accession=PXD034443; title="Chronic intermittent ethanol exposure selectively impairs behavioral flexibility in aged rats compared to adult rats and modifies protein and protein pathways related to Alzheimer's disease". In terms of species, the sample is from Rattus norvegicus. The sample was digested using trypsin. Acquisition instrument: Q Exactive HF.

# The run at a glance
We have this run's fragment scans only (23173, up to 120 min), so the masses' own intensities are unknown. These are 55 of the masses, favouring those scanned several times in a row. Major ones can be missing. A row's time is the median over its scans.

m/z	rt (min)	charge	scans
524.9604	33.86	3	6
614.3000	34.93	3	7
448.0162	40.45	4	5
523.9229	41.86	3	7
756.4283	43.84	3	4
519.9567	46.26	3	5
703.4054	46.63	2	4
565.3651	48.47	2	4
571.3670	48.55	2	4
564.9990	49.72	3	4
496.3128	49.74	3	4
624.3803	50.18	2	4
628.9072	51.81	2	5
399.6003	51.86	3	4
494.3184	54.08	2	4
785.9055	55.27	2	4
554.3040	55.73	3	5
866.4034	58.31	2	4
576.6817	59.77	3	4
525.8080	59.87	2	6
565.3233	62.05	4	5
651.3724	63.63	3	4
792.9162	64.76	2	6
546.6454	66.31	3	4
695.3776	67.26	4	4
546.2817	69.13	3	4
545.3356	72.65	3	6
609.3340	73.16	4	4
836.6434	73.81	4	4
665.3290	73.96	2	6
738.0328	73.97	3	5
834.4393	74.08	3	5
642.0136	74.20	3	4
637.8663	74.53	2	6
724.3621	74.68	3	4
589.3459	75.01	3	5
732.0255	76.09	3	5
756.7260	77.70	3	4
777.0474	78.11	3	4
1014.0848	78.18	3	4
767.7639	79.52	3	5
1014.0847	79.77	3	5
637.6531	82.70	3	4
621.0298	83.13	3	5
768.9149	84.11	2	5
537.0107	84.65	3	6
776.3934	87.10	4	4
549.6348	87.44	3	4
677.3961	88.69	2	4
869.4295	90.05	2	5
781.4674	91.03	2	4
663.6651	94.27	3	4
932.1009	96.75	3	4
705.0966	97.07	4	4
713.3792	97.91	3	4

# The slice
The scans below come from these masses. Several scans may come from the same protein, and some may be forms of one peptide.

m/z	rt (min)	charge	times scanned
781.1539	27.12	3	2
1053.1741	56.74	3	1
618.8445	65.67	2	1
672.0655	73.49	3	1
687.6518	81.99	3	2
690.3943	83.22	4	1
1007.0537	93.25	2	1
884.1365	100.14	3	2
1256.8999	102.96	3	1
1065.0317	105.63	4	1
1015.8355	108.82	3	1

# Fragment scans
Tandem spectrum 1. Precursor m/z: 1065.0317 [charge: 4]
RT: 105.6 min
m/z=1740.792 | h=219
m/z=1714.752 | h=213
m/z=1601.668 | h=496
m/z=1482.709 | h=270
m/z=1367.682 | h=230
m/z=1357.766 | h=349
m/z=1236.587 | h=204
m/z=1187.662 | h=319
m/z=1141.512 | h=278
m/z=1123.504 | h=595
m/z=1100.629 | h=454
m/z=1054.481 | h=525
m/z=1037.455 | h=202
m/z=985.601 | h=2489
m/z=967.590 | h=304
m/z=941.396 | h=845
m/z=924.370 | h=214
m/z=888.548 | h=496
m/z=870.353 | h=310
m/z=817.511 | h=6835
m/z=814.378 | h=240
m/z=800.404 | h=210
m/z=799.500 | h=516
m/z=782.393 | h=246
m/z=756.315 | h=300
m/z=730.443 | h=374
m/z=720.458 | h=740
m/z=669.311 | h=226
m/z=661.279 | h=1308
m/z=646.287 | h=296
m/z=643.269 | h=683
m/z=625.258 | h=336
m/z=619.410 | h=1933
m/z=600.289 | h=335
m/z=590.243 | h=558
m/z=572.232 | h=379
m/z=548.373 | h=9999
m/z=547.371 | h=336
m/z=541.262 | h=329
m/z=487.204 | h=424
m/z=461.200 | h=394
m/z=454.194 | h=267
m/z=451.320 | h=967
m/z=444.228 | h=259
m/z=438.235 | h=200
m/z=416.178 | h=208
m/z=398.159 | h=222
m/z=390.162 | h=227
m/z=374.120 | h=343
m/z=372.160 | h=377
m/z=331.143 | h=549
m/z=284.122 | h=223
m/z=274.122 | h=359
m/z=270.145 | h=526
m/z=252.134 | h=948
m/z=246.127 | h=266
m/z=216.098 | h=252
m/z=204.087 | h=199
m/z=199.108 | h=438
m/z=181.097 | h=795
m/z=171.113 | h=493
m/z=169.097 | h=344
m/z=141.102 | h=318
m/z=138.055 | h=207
Fragment assignments: y1+ (451.32); y2+ (548.37); y3+ (619.41); y4+ (720.46); y5+ (817.51); y6+ (888.55); y7+ (985.60); y8+ (1100.63); y9+ (1187.66); y11+ (1357.77); b4+ (390.16); b5+ (461.20); b6+ (590.24); b7+ (661.28); b17+ (1601.67); b18+ (1714.75); y5-H2O+ (799.50); y7-H2O+ (967.59); b6-H2O+ (572.23); b7-H2O+ (643.27); AP-CO internal (141.10); AP internal (169.10); LG internal (171.11); PT-H2O internal (181.10); PT internal (199.11); SQ internal (216.10); LC[Carbamidomethyl]-CO internal (246.13); APT-H2O internal (252.13); APT internal (270.15); LC[Carbamidomethyl] internal (274.12); DPA internal (284.12); C[Carbamidomethyl]LG internal (331.14); DEE internal (374.12); SQAE internal (416.18); PAPTA internal (438.24); LC[Carbamidomethyl]LG internal (444.23); PSGPD internal (454.19); LDEE internal (487.20)
Top hit: SSSQAEAPSGPDSTNNALSLLDEELLC[Carbamidomethyl]LGLSDPAPTAPK[TMTpro] (0.90)
Source protein: ADP-ribosylation factor-binding protein GGA3 (Gga3, A0A0G2JV04)

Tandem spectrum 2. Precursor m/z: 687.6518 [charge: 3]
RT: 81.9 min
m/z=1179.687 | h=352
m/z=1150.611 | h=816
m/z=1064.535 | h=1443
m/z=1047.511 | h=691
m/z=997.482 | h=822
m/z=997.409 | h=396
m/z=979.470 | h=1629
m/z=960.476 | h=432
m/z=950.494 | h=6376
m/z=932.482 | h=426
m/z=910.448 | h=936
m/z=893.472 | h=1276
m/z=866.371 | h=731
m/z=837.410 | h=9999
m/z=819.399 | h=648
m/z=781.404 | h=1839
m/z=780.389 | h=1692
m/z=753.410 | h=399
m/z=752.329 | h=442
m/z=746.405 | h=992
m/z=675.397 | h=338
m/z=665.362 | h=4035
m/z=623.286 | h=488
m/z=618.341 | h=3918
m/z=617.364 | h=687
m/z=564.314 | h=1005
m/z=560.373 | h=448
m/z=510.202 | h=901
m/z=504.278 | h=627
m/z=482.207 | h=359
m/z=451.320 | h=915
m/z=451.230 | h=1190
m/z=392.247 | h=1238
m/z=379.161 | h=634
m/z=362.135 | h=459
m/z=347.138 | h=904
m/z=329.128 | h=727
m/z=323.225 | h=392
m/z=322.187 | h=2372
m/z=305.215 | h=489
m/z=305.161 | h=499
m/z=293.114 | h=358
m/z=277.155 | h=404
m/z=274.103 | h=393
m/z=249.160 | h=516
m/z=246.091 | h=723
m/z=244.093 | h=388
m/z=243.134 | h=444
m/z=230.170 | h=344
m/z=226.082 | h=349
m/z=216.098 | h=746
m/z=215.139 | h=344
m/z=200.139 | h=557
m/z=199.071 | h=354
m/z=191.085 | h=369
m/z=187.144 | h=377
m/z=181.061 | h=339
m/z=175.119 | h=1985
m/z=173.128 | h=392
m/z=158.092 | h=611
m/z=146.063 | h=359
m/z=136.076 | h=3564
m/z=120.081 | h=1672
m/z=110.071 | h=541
Fragment assignments: y1+ (175.12); y2+ (322.19); y3+ (451.23); y4+ (564.31); y5+ (665.36); y6+ (780.39); y7+ (837.41); y8+ (950.49); y9+ (1064.54); b3+ (347.14); b4+ (510.20); b5+ (623.29); b6+ (752.33); b7+ (866.37); b8+ (997.41); y1-NH3+ (158.09); y2-NH3+ (305.16); y7-H2O+ (819.40); y8-H2O+ (932.48); y9-NH3+ (1047.51); b3-H2O+ (329.13); a2+ (191.09); a4+ (482.21); TI-CO internal (187.14); TI internal (215.14); SQ internal (216.10); EN-H2O internal (226.08); LE internal (243.13); EN internal (244.09); NM internal (246.09); YL-CO internal (249.16); GDT internal (274.10); YL internal (277.16); SQY internal (379.16); Imm-F (120.08); Imm-Y (136.08)
Top hit: MSQYLENMNIGDTIEFR (0.99)
Source protein: NADH-cytochrome b5 reductase 3 (Cyb5r3, P20070)

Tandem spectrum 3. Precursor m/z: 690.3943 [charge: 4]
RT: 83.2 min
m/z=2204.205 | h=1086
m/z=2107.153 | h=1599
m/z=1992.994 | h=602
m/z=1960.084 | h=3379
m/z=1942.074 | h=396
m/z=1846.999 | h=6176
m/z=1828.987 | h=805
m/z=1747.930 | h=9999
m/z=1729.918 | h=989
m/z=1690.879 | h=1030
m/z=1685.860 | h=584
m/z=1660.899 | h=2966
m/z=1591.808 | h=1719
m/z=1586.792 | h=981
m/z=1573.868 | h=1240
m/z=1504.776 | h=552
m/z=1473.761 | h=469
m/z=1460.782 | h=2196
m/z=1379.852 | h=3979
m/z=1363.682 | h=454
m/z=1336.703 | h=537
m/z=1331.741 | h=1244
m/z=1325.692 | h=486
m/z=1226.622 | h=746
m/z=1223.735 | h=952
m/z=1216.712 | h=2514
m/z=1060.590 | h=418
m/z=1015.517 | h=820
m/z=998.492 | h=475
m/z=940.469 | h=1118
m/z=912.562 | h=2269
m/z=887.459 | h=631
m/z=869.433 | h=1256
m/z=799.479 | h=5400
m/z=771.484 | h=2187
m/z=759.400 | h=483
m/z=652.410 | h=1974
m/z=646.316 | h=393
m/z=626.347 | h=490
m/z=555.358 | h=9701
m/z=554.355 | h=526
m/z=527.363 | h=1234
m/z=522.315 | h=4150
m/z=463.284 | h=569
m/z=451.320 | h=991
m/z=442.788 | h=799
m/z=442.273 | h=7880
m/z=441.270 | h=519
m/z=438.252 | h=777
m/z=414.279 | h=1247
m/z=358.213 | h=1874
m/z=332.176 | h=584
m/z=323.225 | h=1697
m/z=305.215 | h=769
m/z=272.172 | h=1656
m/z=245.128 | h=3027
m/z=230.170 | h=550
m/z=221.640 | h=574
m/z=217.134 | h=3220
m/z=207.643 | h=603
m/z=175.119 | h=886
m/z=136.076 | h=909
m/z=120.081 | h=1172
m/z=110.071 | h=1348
Fragment assignments: y1+ (175.12); y2+ (272.17); y4+ (522.32); y7+ (1216.71); y8+ (1331.74); y9+ (1460.78); y10+ (1573.87); y11+ (1660.90); y12+ (1747.93); y13+ (1847.00); y14+ (1960.08); y15+ (2107.15); y16+ (2204.21); b1+ (442.27); b1++ (221.64); b2+ (555.36); b3+ (652.41); b4+ (799.48); b5+ (912.56); y12-H2O+ (1729.92); y13-H2O+ (1828.99); y14-H2O+ (1942.07); a1+ (414.28); a2+ (527.36); a4+ (771.48); PF-CO internal (217.13); PF internal (245.13); IPF internal (358.21); Imm-H (110.07); Imm-F (120.08); tag ion (305.22)
Top hit: [TMTpro]-HIPFLVSSIEDFK[TMTpro]DHIPR (0.99)
Source protein: Nck-associated protein 1 (Nckap1, P55161)

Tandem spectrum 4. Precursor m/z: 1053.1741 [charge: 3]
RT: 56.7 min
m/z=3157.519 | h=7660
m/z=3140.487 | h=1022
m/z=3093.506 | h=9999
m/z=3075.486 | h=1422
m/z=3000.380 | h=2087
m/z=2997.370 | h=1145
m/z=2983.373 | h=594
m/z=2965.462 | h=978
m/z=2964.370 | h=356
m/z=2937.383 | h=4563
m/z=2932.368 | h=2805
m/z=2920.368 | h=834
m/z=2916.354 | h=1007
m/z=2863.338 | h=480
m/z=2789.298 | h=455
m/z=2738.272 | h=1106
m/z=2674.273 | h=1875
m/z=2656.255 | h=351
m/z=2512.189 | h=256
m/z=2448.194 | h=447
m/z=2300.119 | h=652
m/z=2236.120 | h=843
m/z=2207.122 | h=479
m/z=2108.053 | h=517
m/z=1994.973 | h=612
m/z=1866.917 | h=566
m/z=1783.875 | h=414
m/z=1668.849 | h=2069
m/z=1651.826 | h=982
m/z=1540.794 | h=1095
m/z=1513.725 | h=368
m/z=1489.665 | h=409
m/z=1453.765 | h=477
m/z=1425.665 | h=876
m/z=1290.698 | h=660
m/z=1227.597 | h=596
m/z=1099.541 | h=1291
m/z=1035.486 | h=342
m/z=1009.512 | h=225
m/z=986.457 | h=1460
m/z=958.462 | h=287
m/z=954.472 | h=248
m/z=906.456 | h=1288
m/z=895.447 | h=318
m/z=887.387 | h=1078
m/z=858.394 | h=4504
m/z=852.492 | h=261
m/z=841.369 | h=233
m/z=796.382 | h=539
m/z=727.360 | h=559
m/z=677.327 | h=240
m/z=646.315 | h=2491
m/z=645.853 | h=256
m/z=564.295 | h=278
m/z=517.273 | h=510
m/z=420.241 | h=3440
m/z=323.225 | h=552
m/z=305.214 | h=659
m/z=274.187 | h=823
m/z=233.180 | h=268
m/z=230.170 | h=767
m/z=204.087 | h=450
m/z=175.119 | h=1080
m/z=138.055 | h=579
Fragment assignments: y1+ (175.12); y2+ (274.19); y4+ (517.27); y5+ (646.32); y7+ (858.39); y8+ (1290.70); y8++ (645.85); y9+ (1453.77); y10+ (1540.79); y11+ (1668.85); y12+ (1783.88); y20+ (2738.27); b1+ (420.24); b3+ (564.30); b4+ (727.36); b5+ (887.39); b6+ (986.46); b7+ (1099.54); b8+ (1227.60); b10+ (1489.67); b14+ (2300.12); b16+ (2512.19); b20+ (2983.37); y7-NH3+ (841.37); y11-NH3+ (1651.83); y13-CH4SO+ (1866.92); y14-CH4SO+ (1994.97); y15-CH4SO+ (2108.05); y16-CH4SO+ (2207.12); y20-CH4SO+ (2674.27); b10-CH4SO+ (1425.67); b14-CH4SO+ (2236.12); b16-CH4SO+ (2448.19); a6+ (958.46); parent+ (3157.52); tag ion (305.21)
Top hit: [TMTpro]-N[Deamidated]GSYC[Carbamidomethyl]VLQM[Oxidation]DQSYK[TMTpro]PDENEVR (0.99)
Source protein: Bifunctional purine biosynthesis protein ATIC (Atic, O35567)

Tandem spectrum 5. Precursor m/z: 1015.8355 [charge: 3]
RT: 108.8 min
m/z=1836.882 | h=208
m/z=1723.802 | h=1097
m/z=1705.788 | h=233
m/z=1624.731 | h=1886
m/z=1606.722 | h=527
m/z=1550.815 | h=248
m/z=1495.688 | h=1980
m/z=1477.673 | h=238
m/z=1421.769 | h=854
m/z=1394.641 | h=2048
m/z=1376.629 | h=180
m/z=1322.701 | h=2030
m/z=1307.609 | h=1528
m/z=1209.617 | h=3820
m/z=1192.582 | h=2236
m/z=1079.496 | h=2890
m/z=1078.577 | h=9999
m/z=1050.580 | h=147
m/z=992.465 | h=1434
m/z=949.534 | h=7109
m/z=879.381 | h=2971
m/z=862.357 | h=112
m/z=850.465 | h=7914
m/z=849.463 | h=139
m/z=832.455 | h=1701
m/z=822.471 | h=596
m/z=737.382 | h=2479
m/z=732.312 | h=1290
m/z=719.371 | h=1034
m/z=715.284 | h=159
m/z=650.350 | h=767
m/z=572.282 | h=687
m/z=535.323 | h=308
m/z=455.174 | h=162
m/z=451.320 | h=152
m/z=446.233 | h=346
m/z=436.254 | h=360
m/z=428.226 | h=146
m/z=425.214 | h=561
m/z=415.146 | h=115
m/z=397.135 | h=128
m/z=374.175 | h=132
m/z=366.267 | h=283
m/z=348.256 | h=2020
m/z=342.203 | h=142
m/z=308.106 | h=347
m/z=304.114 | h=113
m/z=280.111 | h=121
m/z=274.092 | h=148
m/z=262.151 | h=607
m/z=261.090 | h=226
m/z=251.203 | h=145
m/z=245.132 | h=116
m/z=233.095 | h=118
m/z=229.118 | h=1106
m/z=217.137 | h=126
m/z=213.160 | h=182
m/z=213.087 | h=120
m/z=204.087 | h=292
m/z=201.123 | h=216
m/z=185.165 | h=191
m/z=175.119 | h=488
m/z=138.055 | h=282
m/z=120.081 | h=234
Fragment assignments: y1+ (175.12); y2+ (262.15); y3+ (425.21); y4+ (572.28); y5+ (732.31); y6+ (879.38); y7+ (992.47); y8+ (1079.50); y9+ (1192.58); y10+ (1307.61); y11+ (1394.64); y12+ (1495.69); y13+ (1624.73); y14+ (1723.80); y15+ (1836.88); b1+ (436.25); b2+ (535.32); b3+ (650.35); b4+ (737.38); b5+ (850.47); b6+ (949.53); b7+ (1078.58); b8+ (1209.62); b9+ (1322.70); b10+ (1421.77); b11+ (1550.82); y5-NH3+ (715.28); y6-NH3+ (862.36); y11-H2O+ (1376.63); y12-H2O+ (1477.67); y13-H2O+ (1606.72); y14-H2O+ (1705.79); b4-H2O+ (719.37); b5-H2O+ (832.46); a5+ (822.47); a7+ (1050.58); LV-CO internal (185.17); SL internal (201.12); LV internal (213.16); ML-CO internal (217.14); VE internal (229.12); EM-CO internal (233.10); ML internal (245.13); EM internal (261.09); FC[Carbamidomethyl]-CO internal (280.11); TSD internal (304.11); FC[Carbamidomethyl] internal (308.11); LVE internal (342.20); EML internal (374.18); FC[Carbamidomethyl]F internal (455.17); Imm-F (120.08)
Top hit: [TMTpro]-MVDSLVEMLVETSDLSIFC[Carbamidomethyl]FYSR (0.99)
Source protein: Nck-associated protein 1 (Nckap1, P55161)

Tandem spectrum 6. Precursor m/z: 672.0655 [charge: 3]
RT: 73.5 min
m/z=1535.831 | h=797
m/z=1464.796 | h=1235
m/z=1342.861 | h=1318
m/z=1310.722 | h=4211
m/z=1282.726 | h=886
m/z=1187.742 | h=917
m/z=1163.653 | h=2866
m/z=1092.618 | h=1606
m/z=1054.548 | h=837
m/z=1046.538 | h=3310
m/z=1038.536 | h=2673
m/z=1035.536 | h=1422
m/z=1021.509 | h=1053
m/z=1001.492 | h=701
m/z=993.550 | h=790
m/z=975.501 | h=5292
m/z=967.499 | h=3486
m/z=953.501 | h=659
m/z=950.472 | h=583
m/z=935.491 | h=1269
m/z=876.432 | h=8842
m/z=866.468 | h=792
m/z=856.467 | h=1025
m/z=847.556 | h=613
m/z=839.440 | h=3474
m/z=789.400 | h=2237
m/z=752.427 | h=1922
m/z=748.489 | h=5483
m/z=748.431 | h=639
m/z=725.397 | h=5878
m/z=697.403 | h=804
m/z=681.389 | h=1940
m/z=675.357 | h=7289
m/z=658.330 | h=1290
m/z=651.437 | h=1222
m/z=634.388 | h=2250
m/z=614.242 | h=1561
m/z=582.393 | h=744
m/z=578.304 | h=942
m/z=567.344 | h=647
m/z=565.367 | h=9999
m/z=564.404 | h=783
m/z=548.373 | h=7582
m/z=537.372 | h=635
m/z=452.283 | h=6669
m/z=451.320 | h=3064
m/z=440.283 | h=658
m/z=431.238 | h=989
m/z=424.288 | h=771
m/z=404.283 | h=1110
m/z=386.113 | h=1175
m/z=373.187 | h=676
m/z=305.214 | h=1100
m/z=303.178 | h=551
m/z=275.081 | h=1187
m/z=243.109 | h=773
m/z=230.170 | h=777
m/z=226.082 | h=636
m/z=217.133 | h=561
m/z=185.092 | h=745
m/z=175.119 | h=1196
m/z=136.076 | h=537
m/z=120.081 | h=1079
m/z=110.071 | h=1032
Fragment assignments: y1+ (451.32); y2+ (564.40); y3+ (651.44); y4+ (748.49); y5+ (847.56); b1+ (404.28); b2+ (567.34); b3+ (681.39); b4+ (752.43); b5+ (866.47); b6+ (953.50); b7+ (1054.55); b6-H2O+ (935.49); Imm-Y (136.08); tag ion (305.21)
Top hit: [TMTpro]-VYNANSTIVPSLK[TMTpro] (0.99)
Source protein: Aladin (Aaas, D3ZNS8)

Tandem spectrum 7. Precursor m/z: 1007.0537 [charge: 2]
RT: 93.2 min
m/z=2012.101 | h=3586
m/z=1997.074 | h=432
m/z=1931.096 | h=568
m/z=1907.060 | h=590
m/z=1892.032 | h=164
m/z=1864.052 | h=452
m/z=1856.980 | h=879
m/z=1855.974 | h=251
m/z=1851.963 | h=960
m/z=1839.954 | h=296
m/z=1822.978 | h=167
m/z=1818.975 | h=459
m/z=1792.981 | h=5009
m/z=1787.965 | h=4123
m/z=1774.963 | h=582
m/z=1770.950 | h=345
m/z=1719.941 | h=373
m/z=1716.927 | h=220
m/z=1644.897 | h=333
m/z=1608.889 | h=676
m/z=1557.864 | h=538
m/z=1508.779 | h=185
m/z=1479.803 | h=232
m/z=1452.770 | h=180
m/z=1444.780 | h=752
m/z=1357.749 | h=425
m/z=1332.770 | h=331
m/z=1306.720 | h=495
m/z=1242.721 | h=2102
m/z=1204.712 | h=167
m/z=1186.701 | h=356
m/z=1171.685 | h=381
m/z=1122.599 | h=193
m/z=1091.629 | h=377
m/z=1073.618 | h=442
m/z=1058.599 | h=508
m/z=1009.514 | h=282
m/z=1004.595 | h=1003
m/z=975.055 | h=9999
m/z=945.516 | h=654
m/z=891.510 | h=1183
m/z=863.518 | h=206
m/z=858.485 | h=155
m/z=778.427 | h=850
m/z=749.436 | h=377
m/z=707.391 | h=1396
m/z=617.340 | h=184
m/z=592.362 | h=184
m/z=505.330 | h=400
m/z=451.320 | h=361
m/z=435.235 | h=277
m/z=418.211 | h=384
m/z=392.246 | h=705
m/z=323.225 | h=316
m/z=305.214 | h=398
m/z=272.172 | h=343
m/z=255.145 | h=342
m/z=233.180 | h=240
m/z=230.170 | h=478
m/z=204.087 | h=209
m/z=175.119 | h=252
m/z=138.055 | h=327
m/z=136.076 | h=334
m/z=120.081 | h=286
Fragment assignments: y1+ (175.12); y2+ (272.17); y3+ (435.24); y8+ (1009.51); y9+ (1122.60); y11+ (1306.72); y13+ (1508.78); b1+ (392.25); b2+ (505.33); b3+ (592.36); b4+ (707.39); b5+ (778.43); b6+ (891.51); b7+ (1004.60); b8+ (1091.63); b9+ (1204.71); b10+ (1332.77); b11+ (1479.80); y2-NH3+ (255.15); y3-NH3+ (418.21); y5-CH4SO+ (617.34); y7-CH4SO+ (858.49); y8-CH4SO+ (945.52); y9-CH4SO+ (1058.60); y10-CH4SO+ (1171.69); y11-CH4SO+ (1242.72); y12-CH4SO+ (1357.75); y13-CH4SO+ (1444.78); y14-CH4SO+ (1557.86); b8-H2O+ (1073.62); b9-H2O+ (1186.70); a6+ (863.52); parent-CH4SO++ (975.06); Imm-Y (136.08); tag ion (305.21)
Top hit: [TMTpro]-SLSDALISLQM[Oxidation]VYPR (0.99)
Source protein: Nck-associated protein 1 (Nckap1, P55161)

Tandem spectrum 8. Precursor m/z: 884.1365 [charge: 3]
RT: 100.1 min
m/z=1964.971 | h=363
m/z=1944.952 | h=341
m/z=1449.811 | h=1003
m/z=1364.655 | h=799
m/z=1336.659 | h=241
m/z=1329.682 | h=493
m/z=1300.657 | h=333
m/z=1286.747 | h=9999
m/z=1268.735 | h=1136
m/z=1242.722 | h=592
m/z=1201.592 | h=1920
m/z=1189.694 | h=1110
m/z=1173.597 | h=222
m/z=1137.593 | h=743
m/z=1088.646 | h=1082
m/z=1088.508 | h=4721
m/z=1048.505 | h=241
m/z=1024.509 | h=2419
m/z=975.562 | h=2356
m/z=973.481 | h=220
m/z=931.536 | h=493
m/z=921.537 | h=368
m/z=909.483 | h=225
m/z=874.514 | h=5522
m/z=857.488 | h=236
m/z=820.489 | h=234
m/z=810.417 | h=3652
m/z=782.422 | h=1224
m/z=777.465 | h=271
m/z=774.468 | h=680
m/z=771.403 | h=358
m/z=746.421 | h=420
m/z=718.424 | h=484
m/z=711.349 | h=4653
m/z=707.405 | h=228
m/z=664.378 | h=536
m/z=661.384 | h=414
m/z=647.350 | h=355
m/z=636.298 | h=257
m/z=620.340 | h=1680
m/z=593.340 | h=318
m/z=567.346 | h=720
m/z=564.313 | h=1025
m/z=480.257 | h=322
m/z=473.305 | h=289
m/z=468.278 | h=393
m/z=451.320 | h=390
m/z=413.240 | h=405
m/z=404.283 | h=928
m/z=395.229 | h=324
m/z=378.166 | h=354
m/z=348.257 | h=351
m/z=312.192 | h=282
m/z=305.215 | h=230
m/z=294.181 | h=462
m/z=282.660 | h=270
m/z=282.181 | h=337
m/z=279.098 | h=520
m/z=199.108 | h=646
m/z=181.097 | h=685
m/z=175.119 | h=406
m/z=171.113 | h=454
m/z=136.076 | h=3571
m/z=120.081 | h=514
Fragment assignments: y1+ (175.12); y4+ (480.26); y5+ (593.34); y6+ (664.38); y7+ (777.47); y8+ (874.51); y9+ (975.56); y10+ (1088.65); y11+ (1189.69); y12+ (1286.75); y13+ (1449.81); b1+ (404.28); b2+ (564.31); b3+ (711.35); b4+ (810.42); b5+ (973.48); b6+ (1088.51); b7+ (1201.59); b8+ (1364.66); y6-NH3+ (647.35); y8-NH3+ (857.49); y12-H2O+ (1268.74); b4-CH4SO+ (746.42); b5-CH4SO+ (909.48); b6-CH4SO+ (1024.51); b7-CH4SO+ (1137.59); b8-CH4SO+ (1300.66); a4+ (782.42); a7+ (1173.60); a8+ (1336.66); PT-CO internal (171.11); PT-H2O internal (181.10); PT internal (199.11); YD internal (279.10); PLA internal (282.18); PTL-H2O internal (294.18); PTL internal (312.19); VYD internal (378.17); PTLT internal (413.24); Imm-Y (136.08); tag ion (305.22)
Top hit: [TMTpro]-VC[Carbamidomethyl]M[Oxidation]VYDLYPTLTPLAIAYAR (0.99)
Source protein: Bifunctional purine biosynthesis protein ATIC (Atic, O35567)

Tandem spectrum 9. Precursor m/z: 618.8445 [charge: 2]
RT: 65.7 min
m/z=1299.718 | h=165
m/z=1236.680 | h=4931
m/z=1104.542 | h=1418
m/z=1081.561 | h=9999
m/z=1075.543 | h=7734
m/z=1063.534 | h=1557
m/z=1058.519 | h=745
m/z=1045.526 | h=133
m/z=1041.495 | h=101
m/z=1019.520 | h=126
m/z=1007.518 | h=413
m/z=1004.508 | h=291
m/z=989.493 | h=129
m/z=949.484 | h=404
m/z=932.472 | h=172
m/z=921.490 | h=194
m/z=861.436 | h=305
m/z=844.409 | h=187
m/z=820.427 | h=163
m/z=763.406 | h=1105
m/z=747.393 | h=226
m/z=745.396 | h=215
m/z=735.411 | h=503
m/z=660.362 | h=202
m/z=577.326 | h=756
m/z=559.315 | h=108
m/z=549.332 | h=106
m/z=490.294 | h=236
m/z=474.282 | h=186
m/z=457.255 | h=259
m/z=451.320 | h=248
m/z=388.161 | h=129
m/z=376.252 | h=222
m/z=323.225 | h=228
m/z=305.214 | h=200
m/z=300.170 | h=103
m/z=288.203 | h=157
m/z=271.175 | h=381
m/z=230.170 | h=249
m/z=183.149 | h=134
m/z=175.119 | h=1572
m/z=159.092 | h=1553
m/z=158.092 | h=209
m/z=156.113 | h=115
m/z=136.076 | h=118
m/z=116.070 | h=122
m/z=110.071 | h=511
Fragment assignments: y1+ (175.12); y2+ (288.20); y3+ (474.28); y4+ (660.36); y5+ (747.39); y6+ (861.44); b1+ (376.25); b2+ (490.29); b3+ (577.33); b4+ (763.41); b5+ (949.48); y1-NH3+ (158.09); y2-NH3+ (271.18); y3-NH3+ (457.26); y6-NH3+ (844.41); b3-H2O+ (559.32); b4-H2O+ (745.40); a3+ (549.33); a4+ (735.41); a5+ (921.49); parent+ (1236.68); NSW internal (388.16); Imm-W (159.09); tag ion (305.21)
Top hit: [TMTpro]-ANSWWLR (0.99)
Source protein: Bifunctional purine biosynthesis protein ATIC (Atic, O35567)

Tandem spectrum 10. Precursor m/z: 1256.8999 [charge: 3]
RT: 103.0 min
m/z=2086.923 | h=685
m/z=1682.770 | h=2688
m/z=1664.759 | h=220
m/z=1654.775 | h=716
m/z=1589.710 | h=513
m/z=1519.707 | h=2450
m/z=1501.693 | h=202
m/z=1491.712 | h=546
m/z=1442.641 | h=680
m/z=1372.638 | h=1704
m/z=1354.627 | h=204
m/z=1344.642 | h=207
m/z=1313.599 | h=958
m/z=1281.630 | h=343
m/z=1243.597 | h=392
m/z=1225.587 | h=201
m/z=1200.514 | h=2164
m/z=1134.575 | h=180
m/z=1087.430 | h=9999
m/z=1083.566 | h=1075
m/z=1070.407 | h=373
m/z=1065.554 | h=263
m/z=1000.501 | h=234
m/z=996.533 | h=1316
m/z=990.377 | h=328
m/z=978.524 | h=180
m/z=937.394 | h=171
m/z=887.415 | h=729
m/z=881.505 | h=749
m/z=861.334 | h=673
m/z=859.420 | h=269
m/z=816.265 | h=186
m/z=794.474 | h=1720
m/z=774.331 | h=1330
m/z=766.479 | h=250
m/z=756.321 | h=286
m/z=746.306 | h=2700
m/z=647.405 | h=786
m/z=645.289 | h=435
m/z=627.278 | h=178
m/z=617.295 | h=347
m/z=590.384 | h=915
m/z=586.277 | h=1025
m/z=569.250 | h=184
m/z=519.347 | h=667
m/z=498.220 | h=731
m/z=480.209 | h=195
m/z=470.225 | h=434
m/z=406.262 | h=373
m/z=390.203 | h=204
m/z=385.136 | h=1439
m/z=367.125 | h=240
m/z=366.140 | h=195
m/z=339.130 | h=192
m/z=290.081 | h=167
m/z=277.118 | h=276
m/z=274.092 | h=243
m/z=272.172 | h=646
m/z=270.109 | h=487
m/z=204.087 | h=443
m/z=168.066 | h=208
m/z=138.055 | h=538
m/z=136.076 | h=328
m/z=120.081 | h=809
Fragment assignments: y2+ (272.17); y5+ (586.28); y6+ (746.31); y7+ (861.33); y8+ (990.38); y9+ (1087.43); y10+ (1200.51); y11+ (1313.60); y12+ (1442.64); y13+ (1589.71); y18+ (2086.92); b1+ (406.26); b2+ (519.35); b3+ (590.38); b4+ (647.41); b5+ (794.47); b6+ (881.51); b7+ (996.53); b8+ (1083.57); b9+ (1243.60); b10+ (1372.64); b11+ (1519.71); b12+ (1682.77); y5-NH3+ (569.25); y9-NH3+ (1070.41); b7-H2O+ (978.52); b8-H2O+ (1065.55); b9-H2O+ (1225.59); b10-H2O+ (1354.63); b11-H2O+ (1501.69); b12-H2O+ (1664.76); a5+ (766.48); a10+ (1344.64); a11+ (1491.71); a12+ (1654.78); PGD internal (270.11); EF internal (277.12); C[Carbamidomethyl]E internal (290.08); PGDD internal (385.14); LFE internal (390.20); PGDDL internal (498.22); PGDDLF internal (645.29); Imm-F (120.08); Imm-Y (136.08)
Top hit: [TMTpro]-TIAGFSDSC[Carbamidomethyl]EFYPGDDLFELLPEDC[Carbamidomethyl]PGC[Carbamidomethyl]PR (0.99)
Source protein: Kininogen-1 (Kng1, P08934)

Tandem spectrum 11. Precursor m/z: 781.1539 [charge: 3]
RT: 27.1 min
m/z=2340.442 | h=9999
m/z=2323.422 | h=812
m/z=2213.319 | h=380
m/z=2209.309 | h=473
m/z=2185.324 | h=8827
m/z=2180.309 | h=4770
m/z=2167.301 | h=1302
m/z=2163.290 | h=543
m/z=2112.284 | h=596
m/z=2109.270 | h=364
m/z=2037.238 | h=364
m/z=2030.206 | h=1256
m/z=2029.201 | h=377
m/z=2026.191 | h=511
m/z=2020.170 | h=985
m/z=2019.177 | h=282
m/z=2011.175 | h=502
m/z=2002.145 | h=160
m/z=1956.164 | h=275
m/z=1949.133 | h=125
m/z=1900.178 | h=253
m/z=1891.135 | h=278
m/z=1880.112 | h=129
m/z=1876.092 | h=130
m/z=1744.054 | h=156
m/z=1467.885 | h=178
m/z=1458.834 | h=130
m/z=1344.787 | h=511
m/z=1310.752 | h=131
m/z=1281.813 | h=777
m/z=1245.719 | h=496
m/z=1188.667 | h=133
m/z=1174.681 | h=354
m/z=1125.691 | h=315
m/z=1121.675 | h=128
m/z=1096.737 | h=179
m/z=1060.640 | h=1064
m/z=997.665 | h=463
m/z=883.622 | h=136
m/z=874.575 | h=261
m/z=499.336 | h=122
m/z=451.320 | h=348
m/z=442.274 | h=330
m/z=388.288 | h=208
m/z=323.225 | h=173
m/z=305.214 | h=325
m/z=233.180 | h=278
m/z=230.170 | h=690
Fragment assignments: y1+ (451.32); y2+ (883.62); y3+ (997.67); y3++ (499.34); y4+ (1096.74); y6+ (1281.81); y8+ (1467.89); y9+ (1900.18); b1+ (442.27); b2+ (874.58); b4+ (1060.64); b5+ (1174.68); b6+ (1245.72); b7+ (1344.79); b8+ (1458.83); b9+ (1891.14); tag ion (305.21)
Top hit: [TMTpro]-HK[TMTpro]ADNAVNK[TMTpro]K[TMTpro] (0.90)
Source protein: Phospholipid-transporting ATPase (Atp8a1, A6JDA0)

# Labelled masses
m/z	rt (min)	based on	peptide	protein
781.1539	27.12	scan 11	[TMTpro]-HK[TMTpro]ADNAVNK[TMTpro]K[TMTpro]	Atp8a1
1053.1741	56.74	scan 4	[TMTpro]-N[Deamidated]GSYC[Carbamidomethyl]VLQM[Oxidation]DQSYK[TMTpro]PDENEVR	Atic
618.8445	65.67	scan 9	[TMTpro]-ANSWWLR	Atic
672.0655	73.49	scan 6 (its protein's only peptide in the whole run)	[TMTpro]-VYNANSTIVPSLK[TMTpro]	Aaas (rests on one peptide)
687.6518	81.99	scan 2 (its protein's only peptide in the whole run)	MSQYLENMNIGDTIEFR	Cyb5r3 (rests on one peptide)
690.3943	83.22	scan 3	[TMTpro]-HIPFLVSSIEDFK[TMTpro]DHIPR	Nckap1
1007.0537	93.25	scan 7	[TMTpro]-SLSDALISLQM[Oxidation]VYPR	Nckap1
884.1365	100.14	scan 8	[TMTpro]-VC[Carbamidomethyl]M[Oxidation]VYDLYPTLTPLAIAYAR	Atic
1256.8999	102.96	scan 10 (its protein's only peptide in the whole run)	[TMTpro]-TIAGFSDSC[Carbamidomethyl]EFYPGDDLFELLPEDC[Carbamidomethyl]PGC[Carbamidomethyl]PR	Kng1 (rests on one peptide)
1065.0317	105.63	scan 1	SSSQAEAPSGPDSTNNALSLLDEELLC[Carbamidomethyl]LGLSDPAPTAPK[TMTpro]	Gga3
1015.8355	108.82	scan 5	[TMTpro]-MVDSLVEMLVETSDLSIFC[Carbamidomethyl]FYSR	Nckap1

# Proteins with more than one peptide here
- Scans 3, 5 and 7: 3 peptides of Nck-associated protein 1 (Nckap1, P55161). These scans cover residues 202-216, 525-547 and 931-948 of its 1128 residues.
- Scans 4, 8 and 9: 3 peptides of Bifunctional purine biosynthesis protein ATIC (Atic, O35567). These scans cover residues 286-305, 359-379 and 462-468 of its 592 residues.